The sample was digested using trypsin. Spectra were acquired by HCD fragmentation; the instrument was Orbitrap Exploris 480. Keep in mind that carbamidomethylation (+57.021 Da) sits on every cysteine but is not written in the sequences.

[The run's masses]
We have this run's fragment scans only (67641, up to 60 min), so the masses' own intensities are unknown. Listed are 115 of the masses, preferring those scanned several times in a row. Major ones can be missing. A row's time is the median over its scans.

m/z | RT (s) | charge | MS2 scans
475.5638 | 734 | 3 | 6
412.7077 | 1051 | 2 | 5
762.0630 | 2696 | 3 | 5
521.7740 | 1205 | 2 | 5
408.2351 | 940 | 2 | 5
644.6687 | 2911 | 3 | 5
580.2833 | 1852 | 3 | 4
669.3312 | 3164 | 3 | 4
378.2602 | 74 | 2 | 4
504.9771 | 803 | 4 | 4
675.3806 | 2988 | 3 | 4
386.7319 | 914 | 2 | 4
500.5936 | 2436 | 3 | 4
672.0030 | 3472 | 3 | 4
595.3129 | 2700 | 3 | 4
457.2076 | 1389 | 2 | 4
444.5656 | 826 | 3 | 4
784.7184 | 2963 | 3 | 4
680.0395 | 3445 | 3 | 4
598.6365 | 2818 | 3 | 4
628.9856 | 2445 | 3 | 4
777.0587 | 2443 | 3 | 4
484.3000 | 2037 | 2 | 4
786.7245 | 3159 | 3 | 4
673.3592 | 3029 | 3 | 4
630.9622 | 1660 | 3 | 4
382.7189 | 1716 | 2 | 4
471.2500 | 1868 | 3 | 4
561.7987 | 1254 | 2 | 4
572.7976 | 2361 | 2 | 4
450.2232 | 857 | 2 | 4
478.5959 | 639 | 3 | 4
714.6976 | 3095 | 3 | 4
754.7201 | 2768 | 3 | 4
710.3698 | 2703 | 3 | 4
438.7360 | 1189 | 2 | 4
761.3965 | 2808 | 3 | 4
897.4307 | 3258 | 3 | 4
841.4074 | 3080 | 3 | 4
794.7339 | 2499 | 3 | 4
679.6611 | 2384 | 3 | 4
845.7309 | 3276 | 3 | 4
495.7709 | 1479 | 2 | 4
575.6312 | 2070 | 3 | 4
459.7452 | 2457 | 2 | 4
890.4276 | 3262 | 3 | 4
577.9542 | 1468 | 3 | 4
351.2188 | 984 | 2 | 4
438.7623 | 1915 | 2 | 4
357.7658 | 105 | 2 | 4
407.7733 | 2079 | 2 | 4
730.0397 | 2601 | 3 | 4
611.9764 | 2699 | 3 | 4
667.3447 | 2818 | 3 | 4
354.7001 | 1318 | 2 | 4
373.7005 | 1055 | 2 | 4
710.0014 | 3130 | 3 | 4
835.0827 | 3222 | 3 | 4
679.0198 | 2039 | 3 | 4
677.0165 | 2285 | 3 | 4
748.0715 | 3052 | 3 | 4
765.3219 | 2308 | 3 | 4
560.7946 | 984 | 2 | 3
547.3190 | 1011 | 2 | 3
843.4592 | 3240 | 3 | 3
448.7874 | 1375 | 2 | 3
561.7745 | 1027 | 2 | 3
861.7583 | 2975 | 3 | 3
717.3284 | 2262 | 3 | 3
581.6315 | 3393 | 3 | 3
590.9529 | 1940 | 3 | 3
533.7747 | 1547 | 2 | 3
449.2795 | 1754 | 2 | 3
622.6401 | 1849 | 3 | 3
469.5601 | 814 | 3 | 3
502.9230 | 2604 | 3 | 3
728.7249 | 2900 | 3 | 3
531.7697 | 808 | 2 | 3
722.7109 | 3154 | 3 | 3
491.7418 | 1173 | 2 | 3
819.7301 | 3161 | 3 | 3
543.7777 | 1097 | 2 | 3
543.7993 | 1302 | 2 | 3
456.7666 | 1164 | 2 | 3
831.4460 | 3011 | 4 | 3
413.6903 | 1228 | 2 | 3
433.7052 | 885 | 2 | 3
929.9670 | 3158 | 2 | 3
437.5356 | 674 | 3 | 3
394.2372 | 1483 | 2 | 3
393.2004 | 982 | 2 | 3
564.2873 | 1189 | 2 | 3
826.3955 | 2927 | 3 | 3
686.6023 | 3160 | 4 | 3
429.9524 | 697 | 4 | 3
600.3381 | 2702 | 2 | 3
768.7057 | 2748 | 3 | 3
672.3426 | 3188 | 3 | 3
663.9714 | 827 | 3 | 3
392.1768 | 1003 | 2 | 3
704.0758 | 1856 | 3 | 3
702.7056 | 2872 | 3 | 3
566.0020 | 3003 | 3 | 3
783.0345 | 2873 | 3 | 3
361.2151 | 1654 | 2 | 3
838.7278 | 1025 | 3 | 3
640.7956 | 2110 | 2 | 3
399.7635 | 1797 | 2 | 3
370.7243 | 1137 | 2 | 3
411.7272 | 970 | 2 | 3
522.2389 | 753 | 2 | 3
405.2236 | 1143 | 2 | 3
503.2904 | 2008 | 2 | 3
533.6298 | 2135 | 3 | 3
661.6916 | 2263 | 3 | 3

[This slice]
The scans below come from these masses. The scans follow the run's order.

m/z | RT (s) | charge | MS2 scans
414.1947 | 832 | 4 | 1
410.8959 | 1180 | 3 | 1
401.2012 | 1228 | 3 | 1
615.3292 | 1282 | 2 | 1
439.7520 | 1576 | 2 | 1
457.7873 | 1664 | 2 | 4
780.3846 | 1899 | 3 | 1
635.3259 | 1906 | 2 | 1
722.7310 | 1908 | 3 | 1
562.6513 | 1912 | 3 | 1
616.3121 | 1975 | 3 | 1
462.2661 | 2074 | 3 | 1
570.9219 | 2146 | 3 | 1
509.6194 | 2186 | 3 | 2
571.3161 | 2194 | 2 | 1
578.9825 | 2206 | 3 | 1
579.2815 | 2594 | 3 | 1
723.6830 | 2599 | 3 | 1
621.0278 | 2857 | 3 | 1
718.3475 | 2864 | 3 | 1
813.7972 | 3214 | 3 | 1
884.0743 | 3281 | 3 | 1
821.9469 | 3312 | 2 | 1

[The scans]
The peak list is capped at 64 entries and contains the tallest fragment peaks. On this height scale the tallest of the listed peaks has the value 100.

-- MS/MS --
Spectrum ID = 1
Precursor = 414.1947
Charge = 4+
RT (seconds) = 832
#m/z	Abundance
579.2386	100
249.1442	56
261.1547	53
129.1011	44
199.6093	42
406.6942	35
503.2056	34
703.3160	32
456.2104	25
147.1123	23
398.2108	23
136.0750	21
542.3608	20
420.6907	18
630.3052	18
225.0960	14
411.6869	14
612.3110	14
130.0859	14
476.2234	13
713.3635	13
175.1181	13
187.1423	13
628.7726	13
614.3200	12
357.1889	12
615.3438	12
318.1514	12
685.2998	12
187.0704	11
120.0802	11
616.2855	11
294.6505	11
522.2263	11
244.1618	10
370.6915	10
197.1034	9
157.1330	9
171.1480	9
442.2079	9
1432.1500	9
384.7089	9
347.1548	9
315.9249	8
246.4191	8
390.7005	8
Peak identities:
147.1123,y1 +K
261.1547,y3 +GG
398.2108,y4 +H
199.6093,y4++
249.1442,y5++ +V
612.3110,y6 +D
476.2234,y9++ +HAM
503.2056,b4
616.2855,b5 +I
703.3160,b6 +S
420.6907,b7++ +H
456.2104,b8++ +A
579.2386,b10++ +MD
628.7726,b11++ +V
129.1011,y1-H2O
130.0859,y1-NH3
197.1034,b2-NH3
685.2998,b6-H2O
411.6869,b7-H2O++
225.0960,SH internal
Sequences that fit:
#1 GRECISHAMDVHGGK | confident

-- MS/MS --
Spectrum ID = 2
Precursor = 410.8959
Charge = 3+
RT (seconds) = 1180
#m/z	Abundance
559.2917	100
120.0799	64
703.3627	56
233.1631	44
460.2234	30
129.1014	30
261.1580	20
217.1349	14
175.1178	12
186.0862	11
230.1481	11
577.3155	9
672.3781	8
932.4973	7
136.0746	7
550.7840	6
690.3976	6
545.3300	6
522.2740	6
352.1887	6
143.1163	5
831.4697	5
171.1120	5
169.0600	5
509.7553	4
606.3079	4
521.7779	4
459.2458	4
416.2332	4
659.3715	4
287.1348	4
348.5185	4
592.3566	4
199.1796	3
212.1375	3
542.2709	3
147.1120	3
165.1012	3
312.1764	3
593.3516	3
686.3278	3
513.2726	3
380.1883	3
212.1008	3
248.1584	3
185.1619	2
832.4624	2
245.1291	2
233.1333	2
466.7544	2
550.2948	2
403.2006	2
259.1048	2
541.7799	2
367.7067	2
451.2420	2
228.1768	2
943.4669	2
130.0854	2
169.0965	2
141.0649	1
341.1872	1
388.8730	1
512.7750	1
Peak identities:
175.1178,y1 +R
312.1764,y2 +H
459.2458,y3 +F
606.3079,y4 +F
703.3627,y5 +P
352.1887,y5++
831.4697,y6 +K
416.2332,y6++
932.4973,y7 +T
466.7544,y7++
559.2917,y9++ +GQ
171.1120,b2 +LG
686.3278,y5-NH3
521.7779,y8-H2O++
522.2740,y8-NH3++
550.2948,y9-H2O++
550.7840,y9-NH3++
451.2420,b8-H2O++
143.1163,a2
186.0862,GQ internal
212.1375,TK-H2O internal
230.1481,TK internal
245.1291,PF internal
287.1348,GQT internal
120.0799,Imm-F
Sequences that fit:
#1 LGQTKPFFHR | confident

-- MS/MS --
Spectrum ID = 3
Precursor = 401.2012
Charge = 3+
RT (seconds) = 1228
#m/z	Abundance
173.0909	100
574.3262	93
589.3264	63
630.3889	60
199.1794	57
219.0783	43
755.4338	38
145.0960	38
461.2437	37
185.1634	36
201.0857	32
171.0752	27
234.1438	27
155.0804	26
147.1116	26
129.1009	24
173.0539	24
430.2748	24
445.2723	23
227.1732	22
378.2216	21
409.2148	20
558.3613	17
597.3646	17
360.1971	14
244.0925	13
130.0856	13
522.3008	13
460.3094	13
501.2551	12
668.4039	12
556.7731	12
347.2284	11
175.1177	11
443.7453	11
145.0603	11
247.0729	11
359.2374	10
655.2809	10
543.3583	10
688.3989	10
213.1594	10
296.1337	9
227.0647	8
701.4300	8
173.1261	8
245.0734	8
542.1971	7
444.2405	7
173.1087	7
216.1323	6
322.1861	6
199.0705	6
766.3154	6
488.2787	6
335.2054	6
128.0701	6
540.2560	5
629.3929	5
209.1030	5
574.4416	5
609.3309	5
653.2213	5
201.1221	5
Peak identities:
147.1116,y1 +K
234.1438,y2 +S
347.2284,y3 +I
460.3094,y4 +L
597.3646,y5 +H
668.4039,y6 +A
755.4338,y7 +S
378.2216,y7++
443.7453,y8++ +M
501.2551,y9++ +D
201.0857,b2 +AE
129.1009,y1-H2O
130.0856,y1-NH3
216.1323,y2-H2O
556.7731,y10-H2O++
173.0909,a2
296.1337,SAH internal
322.1861,AHL internal
409.2148,SAHL internal
Sequences that fit:
#1 AEDMSAHLISK | confident

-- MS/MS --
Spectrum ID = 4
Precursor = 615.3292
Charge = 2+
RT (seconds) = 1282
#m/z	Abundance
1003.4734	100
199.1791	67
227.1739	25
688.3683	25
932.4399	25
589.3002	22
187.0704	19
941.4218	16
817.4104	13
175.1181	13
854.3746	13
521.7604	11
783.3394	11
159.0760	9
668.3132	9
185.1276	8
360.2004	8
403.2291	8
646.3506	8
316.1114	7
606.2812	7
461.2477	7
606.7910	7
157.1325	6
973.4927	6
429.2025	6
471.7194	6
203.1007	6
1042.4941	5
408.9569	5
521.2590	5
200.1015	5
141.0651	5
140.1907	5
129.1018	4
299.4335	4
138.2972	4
Peak identities:
175.1181,y1 +R
360.2004,y4 +GAG
461.2477,y5 +T
589.3002,y6 +Q
688.3683,y7 +V
817.4104,y8 +E
932.4399,y9 +D
1003.4734,y10 +A
227.1739,b2 +LI
199.1791,a2
141.0651,TG-H2O internal
157.1325,IA-CO internal
159.0760,TG internal
185.1276,IA internal
187.0704,AD internal
316.1114,ADE internal
Sequences that fit:
#1 LIADEVQTGAGR | confident

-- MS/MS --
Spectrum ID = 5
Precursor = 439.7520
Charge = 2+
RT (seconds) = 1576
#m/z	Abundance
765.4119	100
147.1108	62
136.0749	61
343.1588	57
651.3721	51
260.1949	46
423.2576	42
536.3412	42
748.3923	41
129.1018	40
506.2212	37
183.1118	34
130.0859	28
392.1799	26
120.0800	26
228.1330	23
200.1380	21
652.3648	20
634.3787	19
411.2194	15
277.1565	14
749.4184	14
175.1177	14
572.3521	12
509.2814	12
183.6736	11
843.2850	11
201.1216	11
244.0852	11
Peak identities:
147.1108,y1 +K
260.1949,y2 +L
536.3412,y4 +YL
651.3721,y5 +D
765.4119,y6 +N
228.1330,b2 +IN
343.1588,b3 +D
506.2212,b4 +Y
129.1018,y1-H2O
130.0859,y1-NH3
200.1380,a2
392.1799,DYL internal
136.0749,Imm-Y
Sequences that fit:
#1 INDYLLK | confident

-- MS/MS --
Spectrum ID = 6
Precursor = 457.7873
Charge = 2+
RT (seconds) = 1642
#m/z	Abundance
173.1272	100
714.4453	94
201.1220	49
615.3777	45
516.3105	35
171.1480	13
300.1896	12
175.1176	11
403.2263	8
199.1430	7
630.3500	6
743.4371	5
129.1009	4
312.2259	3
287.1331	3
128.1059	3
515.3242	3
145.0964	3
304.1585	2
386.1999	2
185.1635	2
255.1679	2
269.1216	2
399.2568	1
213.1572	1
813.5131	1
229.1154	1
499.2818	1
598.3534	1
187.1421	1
Peak identities:
175.1176,y1 +R
304.1585,y2 +E
403.2263,y3 +V
516.3105,y4 +L
615.3777,y5 +V
714.4453,y6 +V
813.5131,y7 +V
201.1220,b2 +TV
300.1896,b3 +V
399.2568,b4 +V
287.1331,y2-NH3
386.1999,y3-NH3
499.2818,y4-NH3
598.3534,y5-NH3
173.1272,a2
171.1480,VV-CO internal
185.1635,VL-CO internal
199.1430,VV internal
213.1572,VL internal
229.1154,VE internal
312.2259,VVL internal
Sequences that fit:
#1 TVVVLVER | confident

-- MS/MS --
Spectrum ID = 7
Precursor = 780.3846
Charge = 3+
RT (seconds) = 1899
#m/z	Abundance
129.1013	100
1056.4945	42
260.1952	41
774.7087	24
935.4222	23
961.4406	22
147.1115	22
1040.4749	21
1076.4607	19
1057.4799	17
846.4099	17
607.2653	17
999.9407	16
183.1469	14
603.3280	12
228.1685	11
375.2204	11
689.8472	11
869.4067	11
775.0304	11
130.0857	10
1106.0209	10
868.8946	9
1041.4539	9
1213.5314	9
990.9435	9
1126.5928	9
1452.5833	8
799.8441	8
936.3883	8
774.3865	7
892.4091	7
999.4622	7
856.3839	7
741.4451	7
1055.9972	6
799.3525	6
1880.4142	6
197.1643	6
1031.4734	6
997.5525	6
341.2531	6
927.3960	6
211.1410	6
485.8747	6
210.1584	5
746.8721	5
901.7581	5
Peak identities:
147.1115,y1 +K
260.1952,y2 +L
375.2204,y3 +D
603.3280,y5 +ID
846.4099,y8 +GAD
961.4406,y9 +D
1076.4607,y10 +N[Deamidated]
1213.5314,y11 +H
607.2653,y11++
799.8441,y15++
856.3839,y16++ +I
935.4222,y18++ +SA
999.9407,y19++ +E
1056.4945,y20++ +L
1106.0209,y21++ +V
228.1685,b2 +KV
341.2531,b3 +L
741.4451,b7
997.5525,b10 +ANA
1126.5928,b11 +E
689.8472,b13++ +HN[Deamidated]
868.8946,b17++
1040.4749,b20++ +IDD
129.1013,y1-H2O
130.0857,y1-NH3
990.9435,y19-H2O++
210.1584,b2-H2O
211.1410,b2-NH3
1031.4734,b20-H2O++
774.3865,prec-H2O+++
774.7087,prec-NH3+++
Sequences that fit:
#1 KVLESAIANAEHN[Deamidated]DGADIDDLK | confident

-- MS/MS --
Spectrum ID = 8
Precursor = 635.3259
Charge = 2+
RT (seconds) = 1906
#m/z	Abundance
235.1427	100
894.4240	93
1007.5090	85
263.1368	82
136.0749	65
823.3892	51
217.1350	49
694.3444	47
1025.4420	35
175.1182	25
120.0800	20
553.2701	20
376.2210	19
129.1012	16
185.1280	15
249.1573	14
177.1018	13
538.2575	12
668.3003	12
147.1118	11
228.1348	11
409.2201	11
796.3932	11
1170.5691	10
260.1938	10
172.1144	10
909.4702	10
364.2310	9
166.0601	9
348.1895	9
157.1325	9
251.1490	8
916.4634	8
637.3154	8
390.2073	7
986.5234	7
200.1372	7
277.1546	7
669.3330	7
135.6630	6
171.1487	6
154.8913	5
Peak identities:
175.1182,y1 +R
409.2201,y3 +AY
538.2575,y4 +E
694.3444,y6 +GV
823.3892,y7 +Q[Deamidated]
894.4240,y8 +A
1007.5090,y9 +L
1170.5691,y10 +Y
263.1368,b2 +VY
376.2210,b3 +L
235.1427,a2
157.1325,LA-CO internal
185.1280,LA internal
249.1573,YL-CO internal
277.1546,YL internal
348.1895,YLA internal
136.0749,Imm-Y
Sequences that fit:
#1 VYLAQ[Deamidated]GVEAYR | confident

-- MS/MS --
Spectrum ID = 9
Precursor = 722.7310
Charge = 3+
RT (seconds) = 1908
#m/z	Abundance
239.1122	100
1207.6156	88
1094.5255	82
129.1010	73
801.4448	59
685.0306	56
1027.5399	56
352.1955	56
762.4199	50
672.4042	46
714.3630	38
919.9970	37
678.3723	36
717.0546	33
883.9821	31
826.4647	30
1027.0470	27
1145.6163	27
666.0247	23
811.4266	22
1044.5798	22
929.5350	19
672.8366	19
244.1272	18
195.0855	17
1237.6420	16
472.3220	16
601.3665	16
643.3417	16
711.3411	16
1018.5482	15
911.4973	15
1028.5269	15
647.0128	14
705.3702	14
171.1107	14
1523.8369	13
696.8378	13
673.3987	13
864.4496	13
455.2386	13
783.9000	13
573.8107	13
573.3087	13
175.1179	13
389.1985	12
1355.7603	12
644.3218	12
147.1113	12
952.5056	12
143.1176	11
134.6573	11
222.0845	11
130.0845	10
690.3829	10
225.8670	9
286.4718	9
Peak identities:
175.1179,y1 +R
472.3220,y4 +AIL
601.3665,y5 +E
672.4042,y6 +A
801.4448,y7 +E
929.5350,y8 +K
1044.5798,y9 +D
1145.6163,y10 +T
573.3087,y10++
1355.7603,y12 +PI
678.3723,y12++
1523.8369,y14 +PA
762.4199,y14++
826.4647,y15++ +K
883.9821,y16++ +D
666.0247,y19+++ +GTA
1027.0470,y20++ +G
685.0306,y20+++
171.1107,b2 +IG
643.3417,b7
811.4266,b9 +PA
1237.6420,b13
1027.5399,y9-NH3
1018.5482,y20-NH3++
143.1176,a2
717.0546,prec-NH3+++
244.1272,DK internal
573.8107,y10++ 13C
Sequences that fit:
#1 IGGTADKPAPITDKEAEAILR | confident

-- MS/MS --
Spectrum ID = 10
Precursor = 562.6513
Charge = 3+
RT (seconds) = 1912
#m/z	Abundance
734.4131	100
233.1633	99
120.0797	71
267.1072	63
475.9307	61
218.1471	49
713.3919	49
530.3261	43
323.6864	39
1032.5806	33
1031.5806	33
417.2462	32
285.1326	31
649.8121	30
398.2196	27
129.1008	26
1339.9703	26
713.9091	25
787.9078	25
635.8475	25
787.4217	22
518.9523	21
Peak identities:
218.1471,y2 +AK
417.2462,y4 +AQ
530.3261,y5 +L
734.4131,y7 +GF
1031.5806,y10 +PSI
713.3919,y13++ +HEK
475.9307,y13+++
398.2196,b3 +IFH
129.1008,y1-H2O
233.1633,a2
267.1072,HE internal
285.1326,FH internal
120.0797,Imm-F
1032.5806,y10 13C
Sequences that fit:
#1 IFHEKPSIGFLAQAK | confident

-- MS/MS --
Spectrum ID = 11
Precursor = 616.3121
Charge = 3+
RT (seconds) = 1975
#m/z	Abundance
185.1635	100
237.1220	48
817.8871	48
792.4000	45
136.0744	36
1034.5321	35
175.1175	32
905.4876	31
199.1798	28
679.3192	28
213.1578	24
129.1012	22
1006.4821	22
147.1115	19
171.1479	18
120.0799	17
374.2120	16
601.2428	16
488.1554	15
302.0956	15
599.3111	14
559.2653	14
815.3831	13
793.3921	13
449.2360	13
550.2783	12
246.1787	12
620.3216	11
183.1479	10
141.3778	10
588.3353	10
Peak identities:
175.1175,y1 +R
449.2360,y3 +HH
550.2783,y4 +T
679.3192,y5 +E
792.4000,y6 +I
905.4876,y7 +I
1034.5321,y8 +E
817.8871,y14++
213.1578,b2 +VL
185.1635,a2
302.0956,GDE internal
Sequences that fit:
#1 VLGDEADIEIIETHHR | confident

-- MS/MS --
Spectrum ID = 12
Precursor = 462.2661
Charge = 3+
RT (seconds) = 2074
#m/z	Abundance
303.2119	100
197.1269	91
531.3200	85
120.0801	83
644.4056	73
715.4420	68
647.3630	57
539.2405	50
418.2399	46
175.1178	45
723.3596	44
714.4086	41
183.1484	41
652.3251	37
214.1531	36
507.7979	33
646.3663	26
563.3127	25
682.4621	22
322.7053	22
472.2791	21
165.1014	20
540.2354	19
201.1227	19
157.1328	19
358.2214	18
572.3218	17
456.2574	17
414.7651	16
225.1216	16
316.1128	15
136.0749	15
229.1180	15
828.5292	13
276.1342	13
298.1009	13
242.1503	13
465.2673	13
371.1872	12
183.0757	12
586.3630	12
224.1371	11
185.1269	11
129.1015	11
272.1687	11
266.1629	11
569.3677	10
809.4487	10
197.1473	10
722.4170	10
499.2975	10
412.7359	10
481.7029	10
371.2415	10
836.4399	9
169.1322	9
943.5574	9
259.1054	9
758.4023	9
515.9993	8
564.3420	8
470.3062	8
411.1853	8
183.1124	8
Peak identities:
175.1178,y1 +R
303.2119,y2 +K
418.2399,y3 +D
531.3200,y4 +I
266.1629,y4++
644.4056,y5 +I
322.7053,y5++
715.4420,y6 +A
358.2214,y6++
828.5292,y7 +L
414.7651,y7++
943.5574,y8 +D
472.2791,y8++
507.7979,y9++ +A
572.3218,y10++ +E
242.1503,b2 +QL
371.1872,b3 +E
563.3127,y10-H2O++
224.1371,b2-H2O
225.1216,b2-NH3
539.2405,b5-H2O
540.2354,b5-NH3
652.3251,b6-H2O
723.3596,b7-H2O
836.4399,b8-H2O
214.1531,a2
456.2574,prec-H2O+++
157.1328,LA-CO internal
185.1269,LA internal
201.1227,DL-CO internal
229.1180,DL internal
298.1009,EAD-H2O internal
316.1128,EAD internal
Sequences that fit:
#1 QLEADLAIIDKR | confident

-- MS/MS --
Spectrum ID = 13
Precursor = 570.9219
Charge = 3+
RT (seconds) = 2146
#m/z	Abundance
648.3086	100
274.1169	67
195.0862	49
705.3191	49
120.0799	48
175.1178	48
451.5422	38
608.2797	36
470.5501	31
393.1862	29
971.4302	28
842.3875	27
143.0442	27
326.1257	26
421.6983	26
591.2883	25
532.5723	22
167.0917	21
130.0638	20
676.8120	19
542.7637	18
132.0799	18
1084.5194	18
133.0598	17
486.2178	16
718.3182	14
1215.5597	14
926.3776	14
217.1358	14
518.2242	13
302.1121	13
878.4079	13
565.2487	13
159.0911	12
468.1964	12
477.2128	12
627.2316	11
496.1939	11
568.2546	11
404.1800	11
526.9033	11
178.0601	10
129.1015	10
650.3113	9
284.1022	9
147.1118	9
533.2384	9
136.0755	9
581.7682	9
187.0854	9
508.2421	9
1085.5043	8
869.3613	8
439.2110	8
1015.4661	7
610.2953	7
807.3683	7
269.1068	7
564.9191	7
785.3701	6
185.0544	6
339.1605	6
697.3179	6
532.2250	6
Peak identities:
175.1178,y1 +R
591.2883,y5
648.3086,y6 +G
785.3701,y7 +H
393.1862,y7++
842.3875,y8 +G
421.6983,y8++
971.4302,y9 +E
486.2178,y9++
1084.5194,y10 +I
542.7637,y10++
1215.5597,y11 +M
608.2797,y11++
676.8120,y12++ +H
451.5422,y12+++
705.3191,y13++ +G
470.5501,y13+++
532.5723,y14+++ +W
302.1121,b2 +DW
496.1939,b4 +GH
627.2316,b5 +M
869.3613,b7 +IE
926.3776,b8 +G
532.2250,b9++ +H
477.2128,y9-H2O++
284.1022,b2-H2O
274.1169,a2
468.1964,a4
564.9191,prec-H2O+++
565.2487,prec-NH3+++
167.0917,GH-CO internal
195.0862,GH internal
269.1068,HM internal
326.1257,GHM internal
439.2110,GHMI internal
159.0911,Imm-W
Sequences that fit:
#1 DWGHMIEGHGGMLDR | confident

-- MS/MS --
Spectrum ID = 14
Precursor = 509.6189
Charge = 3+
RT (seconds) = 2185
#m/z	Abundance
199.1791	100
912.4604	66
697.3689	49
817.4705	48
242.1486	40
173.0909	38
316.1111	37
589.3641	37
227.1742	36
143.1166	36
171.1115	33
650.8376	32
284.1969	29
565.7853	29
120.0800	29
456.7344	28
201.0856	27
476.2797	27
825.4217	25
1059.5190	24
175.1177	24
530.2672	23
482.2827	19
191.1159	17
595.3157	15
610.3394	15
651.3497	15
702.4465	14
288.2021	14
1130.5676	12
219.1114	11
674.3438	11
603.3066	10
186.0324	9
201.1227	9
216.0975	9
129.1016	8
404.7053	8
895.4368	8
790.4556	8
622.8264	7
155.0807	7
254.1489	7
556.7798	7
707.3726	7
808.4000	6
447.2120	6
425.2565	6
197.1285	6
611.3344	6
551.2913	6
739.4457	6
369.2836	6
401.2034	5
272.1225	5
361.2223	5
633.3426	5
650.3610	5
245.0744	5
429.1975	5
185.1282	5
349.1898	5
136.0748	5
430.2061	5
Peak identities:
175.1177,y1 +R
288.2021,y2 +L
425.2565,y3 +H
482.2827,y4 +G
610.3394,y5 +Q
697.3689,y6 +S
349.1898,y6++
825.4217,y7 +Q
912.4604,y8 +S
456.7344,y8++
1059.5190,y9 +F
530.2672,y9++
1130.5676,y10 +A
565.7853,y10++
650.8376,y12++ +GL
707.3726,y13++ +L
227.1742,b2 +LL
284.1969,b3 +G
808.4000,y7-NH3
404.7053,y7-NH3++
895.4368,y8-NH3
556.7798,y10-H2O++
199.1791,a2
143.1166,LG-CO internal
171.1115,LG internal
185.1282,LA internal
191.1159,AF-CO internal
216.0975,SQ internal
219.1114,AF internal
242.1486,GLA internal
120.0800,Imm-F
Sequences that fit:
#1 LLGLAFSQSQGHLR | confident

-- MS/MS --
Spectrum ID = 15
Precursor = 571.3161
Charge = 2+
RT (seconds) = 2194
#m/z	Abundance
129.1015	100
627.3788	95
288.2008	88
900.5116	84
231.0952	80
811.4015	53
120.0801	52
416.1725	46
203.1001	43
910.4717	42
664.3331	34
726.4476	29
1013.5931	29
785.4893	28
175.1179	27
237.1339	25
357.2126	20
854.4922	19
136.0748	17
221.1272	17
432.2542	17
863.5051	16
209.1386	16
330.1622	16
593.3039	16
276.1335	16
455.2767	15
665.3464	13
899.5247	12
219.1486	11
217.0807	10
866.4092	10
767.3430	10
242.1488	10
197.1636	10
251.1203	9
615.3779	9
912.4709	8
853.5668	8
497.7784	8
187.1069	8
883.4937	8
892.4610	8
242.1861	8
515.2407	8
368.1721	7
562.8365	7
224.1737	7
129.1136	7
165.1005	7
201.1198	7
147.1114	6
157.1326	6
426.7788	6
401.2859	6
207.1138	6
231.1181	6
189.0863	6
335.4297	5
Peak identities:
175.1179,y1 +R
288.2008,y2 +I
401.2859,y3 +L
627.3788,y5 +PE
726.4476,y6 +V
863.5051,y7 +H
432.2542,y7++
497.7784,y8++ +M
416.1725,b3 +FMH
515.2407,b4 +V
251.1203,a2
368.1721,MHV internal
120.0801,Imm-F
129.1136,Imm-R
Sequences that fit:
#1 FMHVPELIR | fairly confident

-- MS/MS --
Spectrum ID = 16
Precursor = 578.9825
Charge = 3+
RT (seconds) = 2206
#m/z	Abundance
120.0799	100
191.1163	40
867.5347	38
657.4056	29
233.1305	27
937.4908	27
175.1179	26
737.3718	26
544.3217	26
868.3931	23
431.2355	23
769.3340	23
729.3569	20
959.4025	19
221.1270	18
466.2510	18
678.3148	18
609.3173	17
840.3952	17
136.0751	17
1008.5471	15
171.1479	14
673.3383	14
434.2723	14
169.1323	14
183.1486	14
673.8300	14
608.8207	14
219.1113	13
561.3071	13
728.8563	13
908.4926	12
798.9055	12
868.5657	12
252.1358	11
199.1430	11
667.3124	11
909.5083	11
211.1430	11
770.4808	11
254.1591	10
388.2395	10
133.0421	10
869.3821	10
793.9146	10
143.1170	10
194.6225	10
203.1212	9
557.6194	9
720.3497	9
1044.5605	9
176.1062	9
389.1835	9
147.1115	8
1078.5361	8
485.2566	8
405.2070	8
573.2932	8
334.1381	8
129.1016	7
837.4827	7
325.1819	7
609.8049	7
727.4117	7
Peak identities:
175.1179,y1 +R
431.2355,y4 +GQA
544.3217,y5 +L
657.4056,y6 +L
770.4808,y7 +L
867.5347,y8 +P
434.2723,y8++
254.1591,b2 +RP
769.3340,b6
868.3931,b7 +V
1078.5361,b9 +PL
840.3952,a7
133.0421,Imm-C(cam)
Sequences that fit:
#1 RPEPECVPLLLGQAR | confident

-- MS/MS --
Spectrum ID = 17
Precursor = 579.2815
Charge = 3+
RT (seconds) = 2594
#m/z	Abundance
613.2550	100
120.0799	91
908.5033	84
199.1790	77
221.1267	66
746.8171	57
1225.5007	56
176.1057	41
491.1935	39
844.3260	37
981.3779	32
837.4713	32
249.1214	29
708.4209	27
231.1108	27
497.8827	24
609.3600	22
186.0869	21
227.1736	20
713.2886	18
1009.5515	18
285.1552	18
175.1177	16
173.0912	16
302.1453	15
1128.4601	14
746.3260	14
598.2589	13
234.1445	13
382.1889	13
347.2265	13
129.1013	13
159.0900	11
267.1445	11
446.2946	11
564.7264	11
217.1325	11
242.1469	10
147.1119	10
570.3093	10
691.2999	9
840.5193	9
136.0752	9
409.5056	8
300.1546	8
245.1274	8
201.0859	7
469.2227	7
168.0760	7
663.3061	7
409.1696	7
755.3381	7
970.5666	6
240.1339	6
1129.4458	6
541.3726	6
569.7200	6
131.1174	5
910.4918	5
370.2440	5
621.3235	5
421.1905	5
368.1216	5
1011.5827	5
Peak identities:
175.1177,y1 +R
469.2227,y3 +YM
598.2589,y4 +E
713.2886,y5 +D
844.3260,y6 +M
981.3779,y7 +H
491.1935,y7++
1128.4601,y8 +F
564.7264,y8++
1225.5007,y9 +P
613.2550,y9++
691.2999,y11++ +GV
755.3381,y12++ +Q
227.1736,b2 +LL
746.3260,y12-H2O++
746.8171,y12-NH3++
199.1790,a2
186.0869,QG internal
217.1325,PF-CO internal
242.1469,LQ internal
245.1274,PF internal
285.1552,QGV internal
120.0799,Imm-F
136.0752,Imm-Y
Sequences that fit:
#1 LLQGVPFHMDEYMR | confident

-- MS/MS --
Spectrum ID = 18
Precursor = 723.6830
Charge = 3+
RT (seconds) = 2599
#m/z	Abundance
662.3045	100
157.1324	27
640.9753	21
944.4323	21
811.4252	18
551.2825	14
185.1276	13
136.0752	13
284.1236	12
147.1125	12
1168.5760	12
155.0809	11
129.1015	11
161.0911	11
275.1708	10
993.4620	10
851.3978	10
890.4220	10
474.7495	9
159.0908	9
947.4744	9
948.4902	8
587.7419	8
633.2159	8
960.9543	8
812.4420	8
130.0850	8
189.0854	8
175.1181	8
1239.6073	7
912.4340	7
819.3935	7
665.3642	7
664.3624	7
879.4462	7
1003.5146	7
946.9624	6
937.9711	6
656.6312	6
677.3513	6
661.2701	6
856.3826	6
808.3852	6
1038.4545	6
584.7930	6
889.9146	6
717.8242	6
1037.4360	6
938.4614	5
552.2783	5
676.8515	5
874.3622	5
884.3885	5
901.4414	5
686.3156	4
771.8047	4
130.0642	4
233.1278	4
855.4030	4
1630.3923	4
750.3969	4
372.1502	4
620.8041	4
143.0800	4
Peak identities:
147.1125,y1 +K
275.1708,y3 +GA
551.2825,y5 +FE
664.3624,y6 +I
811.4252,y7 +F
948.4902,y8 +H
474.7495,y8++
1168.5760,y10 +GY
584.7930,y10++
1239.6073,y11 +A
676.8515,y12++ +L
851.3978,y15++ +SM[Oxidation]D
944.4323,y17++ +GE
662.3045,y18+++ +P
185.1276,b2 +LA
129.1015,y1-H2O
130.0850,y1-NH3
819.3935,y15-CH4SO++
912.4340,y17-CH4SO++
157.1324,a2
284.1236,PGE internal
633.2159,PGESM[Oxidation]D internal
136.0752,Imm-Y
677.3513,y12++ 13C
Sequences that fit:
#1 LAPGESM[Oxidation]DLAGYHFIFEGAK | confident

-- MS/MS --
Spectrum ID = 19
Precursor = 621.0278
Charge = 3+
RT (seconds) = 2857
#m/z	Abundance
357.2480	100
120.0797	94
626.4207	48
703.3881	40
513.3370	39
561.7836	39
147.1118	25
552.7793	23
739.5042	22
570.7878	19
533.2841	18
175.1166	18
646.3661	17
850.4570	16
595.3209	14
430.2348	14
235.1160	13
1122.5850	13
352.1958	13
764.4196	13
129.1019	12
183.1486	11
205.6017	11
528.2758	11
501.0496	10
Peak identities:
147.1118,y1 +K
357.2480,y3 +PL
513.3370,y5 +GV
626.4207,y6 +L
739.5042,y7 +L
235.1160,b2 +HP
533.2841,b5 +QAV
646.3661,b6 +L
703.3881,b7 +G
352.1958,b7++
850.4570,b8 +F
1122.5850,b11 +GNT
561.7836,b11++
129.1019,y1-H2O
552.7793,b11-H2O++
120.0797,Imm-F
Sequences that fit:
#1 HPQAVLGFGNTLLGVPLK | confident

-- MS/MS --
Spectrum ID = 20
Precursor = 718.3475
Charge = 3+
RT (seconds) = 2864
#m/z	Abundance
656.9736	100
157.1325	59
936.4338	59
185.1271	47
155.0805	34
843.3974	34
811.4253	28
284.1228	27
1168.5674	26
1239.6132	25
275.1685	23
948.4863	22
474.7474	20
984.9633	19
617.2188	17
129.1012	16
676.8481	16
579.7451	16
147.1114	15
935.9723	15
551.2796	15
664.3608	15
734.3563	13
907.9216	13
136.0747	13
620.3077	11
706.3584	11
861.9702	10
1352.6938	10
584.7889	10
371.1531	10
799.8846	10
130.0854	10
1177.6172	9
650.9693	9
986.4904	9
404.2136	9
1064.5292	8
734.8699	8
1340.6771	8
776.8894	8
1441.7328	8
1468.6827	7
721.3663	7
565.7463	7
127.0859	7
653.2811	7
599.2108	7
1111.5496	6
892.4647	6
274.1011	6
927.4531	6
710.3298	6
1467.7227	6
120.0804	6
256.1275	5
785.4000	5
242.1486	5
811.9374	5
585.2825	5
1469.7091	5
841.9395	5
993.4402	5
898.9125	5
Against scan 18, the neutral mass is about 16.01 Da lighter. The peaks in common include that scan's y6, y7, y8, y8++, y10, y10++, y11 and y12++. Moved by the same mass, divided by the ion's charge: scan 18's y15++ to 843.3974, y17++ to 936.4338, y18+++ to 656.9736.
Peak identities:
147.1114,y1 +K
275.1685,y3 +GA
404.2136,y4 +E
551.2796,y5 +F
664.3608,y6 +I
811.4253,y7 +F
948.4863,y8 +H
474.7474,y8++
1111.5496,y9 +Y
1168.5674,y10 +G
584.7889,y10++
1239.6132,y11 +A
620.3077,y11++
1352.6938,y12 +L
676.8481,y12++
1467.7227,y13 +D
734.3563,y13++
799.8846,y14++ +M
843.3974,y15++ +S
907.9216,y16++ +E
936.4338,y17++ +G
984.9633,y18++ +P
656.9736,y18+++
185.1271,b2 +LA
129.1012,y1-H2O
130.0854,y1-NH3
898.9125,y16-H2O++
157.1325,a2
127.0859,PG-CO internal
155.0805,PG internal
242.1486,LAG internal
274.1011,GES internal
284.1228,PGE internal
371.1531,PGES internal
617.2188,PGESMD internal
120.0804,Imm-F
136.0747,Imm-Y
Sequences that fit:
#1 LAPGESMDLAGYHFIFEGAK | confident

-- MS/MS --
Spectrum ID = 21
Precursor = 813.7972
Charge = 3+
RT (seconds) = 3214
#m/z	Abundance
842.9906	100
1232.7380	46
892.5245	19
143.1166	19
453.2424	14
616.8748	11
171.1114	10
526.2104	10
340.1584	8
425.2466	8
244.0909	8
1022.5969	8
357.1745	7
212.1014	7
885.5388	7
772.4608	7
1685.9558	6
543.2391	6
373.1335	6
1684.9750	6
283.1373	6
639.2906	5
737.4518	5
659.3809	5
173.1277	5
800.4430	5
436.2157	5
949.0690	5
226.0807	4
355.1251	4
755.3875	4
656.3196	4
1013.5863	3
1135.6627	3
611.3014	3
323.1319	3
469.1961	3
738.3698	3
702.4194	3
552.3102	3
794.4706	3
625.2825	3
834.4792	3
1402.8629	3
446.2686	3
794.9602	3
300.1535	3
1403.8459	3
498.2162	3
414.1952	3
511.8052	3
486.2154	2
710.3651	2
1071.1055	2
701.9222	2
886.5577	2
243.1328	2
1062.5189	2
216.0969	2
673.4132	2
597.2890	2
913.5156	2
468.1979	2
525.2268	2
Peak identities:
446.2686,y4
659.3809,y6 +NV
772.4608,y7 +I
885.5388,y8 +L
1022.5969,y9 +H
511.8052,y9++
1232.7380,y11 +PL
616.8748,y11++
673.4132,y12++ +L
701.9222,y13++ +G
794.4706,y15++ +NA
1684.9750,y16 +P
842.9906,y16++
892.5245,y17++ +V
949.0690,y18++ +L
1013.5863,y19++ +E
171.1114,b2 +GI
300.1535,b3 +E
414.1952,b4 +N
543.2391,b5 +E
656.3196,b6 +L
755.3875,b7 +V
834.4792,y16-NH3++
525.2268,b5-H2O
526.2104,b5-NH3
639.2906,b6-NH3
143.1166,a2
212.1014,PN internal
216.0969,EN-CO internal
226.0807,EN-H2O internal
243.1328,IE internal
244.0909,EN internal
283.1373,PNA internal
340.1584,PNAG internal
355.1251,ENE-H2O internal
357.1745,IEN internal
373.1335,ENE internal
453.2424,PNAGL internal
486.2154,IENE internal
702.4194,y13++ 13C
Sequences that fit:
#1 GIENELVPNAGLPLHLINVTGLR | confident

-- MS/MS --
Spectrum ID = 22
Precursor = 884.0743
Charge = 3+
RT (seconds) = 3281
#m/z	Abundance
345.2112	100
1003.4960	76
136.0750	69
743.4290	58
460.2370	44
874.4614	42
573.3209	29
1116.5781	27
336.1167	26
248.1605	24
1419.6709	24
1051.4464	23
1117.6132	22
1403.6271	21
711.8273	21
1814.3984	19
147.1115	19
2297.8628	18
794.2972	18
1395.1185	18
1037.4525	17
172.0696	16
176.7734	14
Peak identities:
147.1115,y1 +K
248.1605,y2 +T
345.2112,y3 +P
460.2370,y4 +D
573.3209,y5 +L
743.4290,y7 +GI
874.4614,y8 +M
1003.4960,y9 +E
1116.5781,y10 +I
1419.6709,y13 +GDM
172.0696,b2 +GN
794.2972,b8-NH3
1051.4464,b11-NH3
336.1167,YGD internal
136.0750,Imm-Y
Sequences that fit:
#1 GNYGYNAATGVYGDMIEMGILDPTK | fairly confident

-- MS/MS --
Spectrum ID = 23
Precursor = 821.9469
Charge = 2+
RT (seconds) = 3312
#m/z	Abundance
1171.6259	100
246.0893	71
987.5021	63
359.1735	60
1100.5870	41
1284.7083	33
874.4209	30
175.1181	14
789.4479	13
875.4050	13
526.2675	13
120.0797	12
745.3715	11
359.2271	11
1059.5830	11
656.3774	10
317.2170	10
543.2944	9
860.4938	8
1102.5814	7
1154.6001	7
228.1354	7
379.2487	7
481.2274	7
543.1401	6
Peak identities:
175.1181,y1 +R
874.4209,y7
987.5021,y8 +L
1100.5870,y9 +I
1171.6259,y10 +A
1284.7083,y11 +I
246.0893,b2 +MN
359.1735,b3 +L
543.2944,b5 +IA
656.3774,b6 +I
1154.6001,y10-NH3
526.2675,b5-NH3
Sequences that fit:
#1 MNLIAILEQEEIAR | confident

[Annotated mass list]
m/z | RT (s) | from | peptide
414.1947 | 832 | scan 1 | GRECISHAMDVHGGK
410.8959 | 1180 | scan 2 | LGQTKPFFHR
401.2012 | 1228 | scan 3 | AEDMSAHLISK
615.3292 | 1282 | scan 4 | LIADEVQTGAGR
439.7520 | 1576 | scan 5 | INDYLLK
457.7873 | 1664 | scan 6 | TVVVLVER
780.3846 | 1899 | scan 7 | KVLESAIANAEHN[Deamidated]DGADIDDLK
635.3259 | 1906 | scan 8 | VYLAQ[Deamidated]GVEAYR
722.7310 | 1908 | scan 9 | IGGTADKPAPITDKEAEAILR
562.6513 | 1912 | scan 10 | IFHEKPSIGFLAQAK
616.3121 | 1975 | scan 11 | VLGDEADIEIIETHHR
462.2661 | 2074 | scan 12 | QLEADLAIIDKR
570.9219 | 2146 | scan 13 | DWGHMIEGHGGMLDR
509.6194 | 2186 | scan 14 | LLGLAFSQSQGHLR
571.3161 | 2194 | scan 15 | FMHVPELIR
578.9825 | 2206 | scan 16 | RPEPECVPLLLGQAR
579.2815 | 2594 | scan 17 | LLQGVPFHMDEYMR
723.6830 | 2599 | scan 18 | LAPGESM[Oxidation]DLAGYHFIFEGAK
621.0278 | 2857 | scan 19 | HPQAVLGFGNTLLGVPLK
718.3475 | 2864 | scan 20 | LAPGESMDLAGYHFIFEGAK
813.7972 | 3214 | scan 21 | GIENELVPNAGLPLHLINVTGLR
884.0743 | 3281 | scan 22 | GNYGYNAATGVYGDMIEMGILDPTK
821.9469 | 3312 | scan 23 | MNLIAILEQEEIAR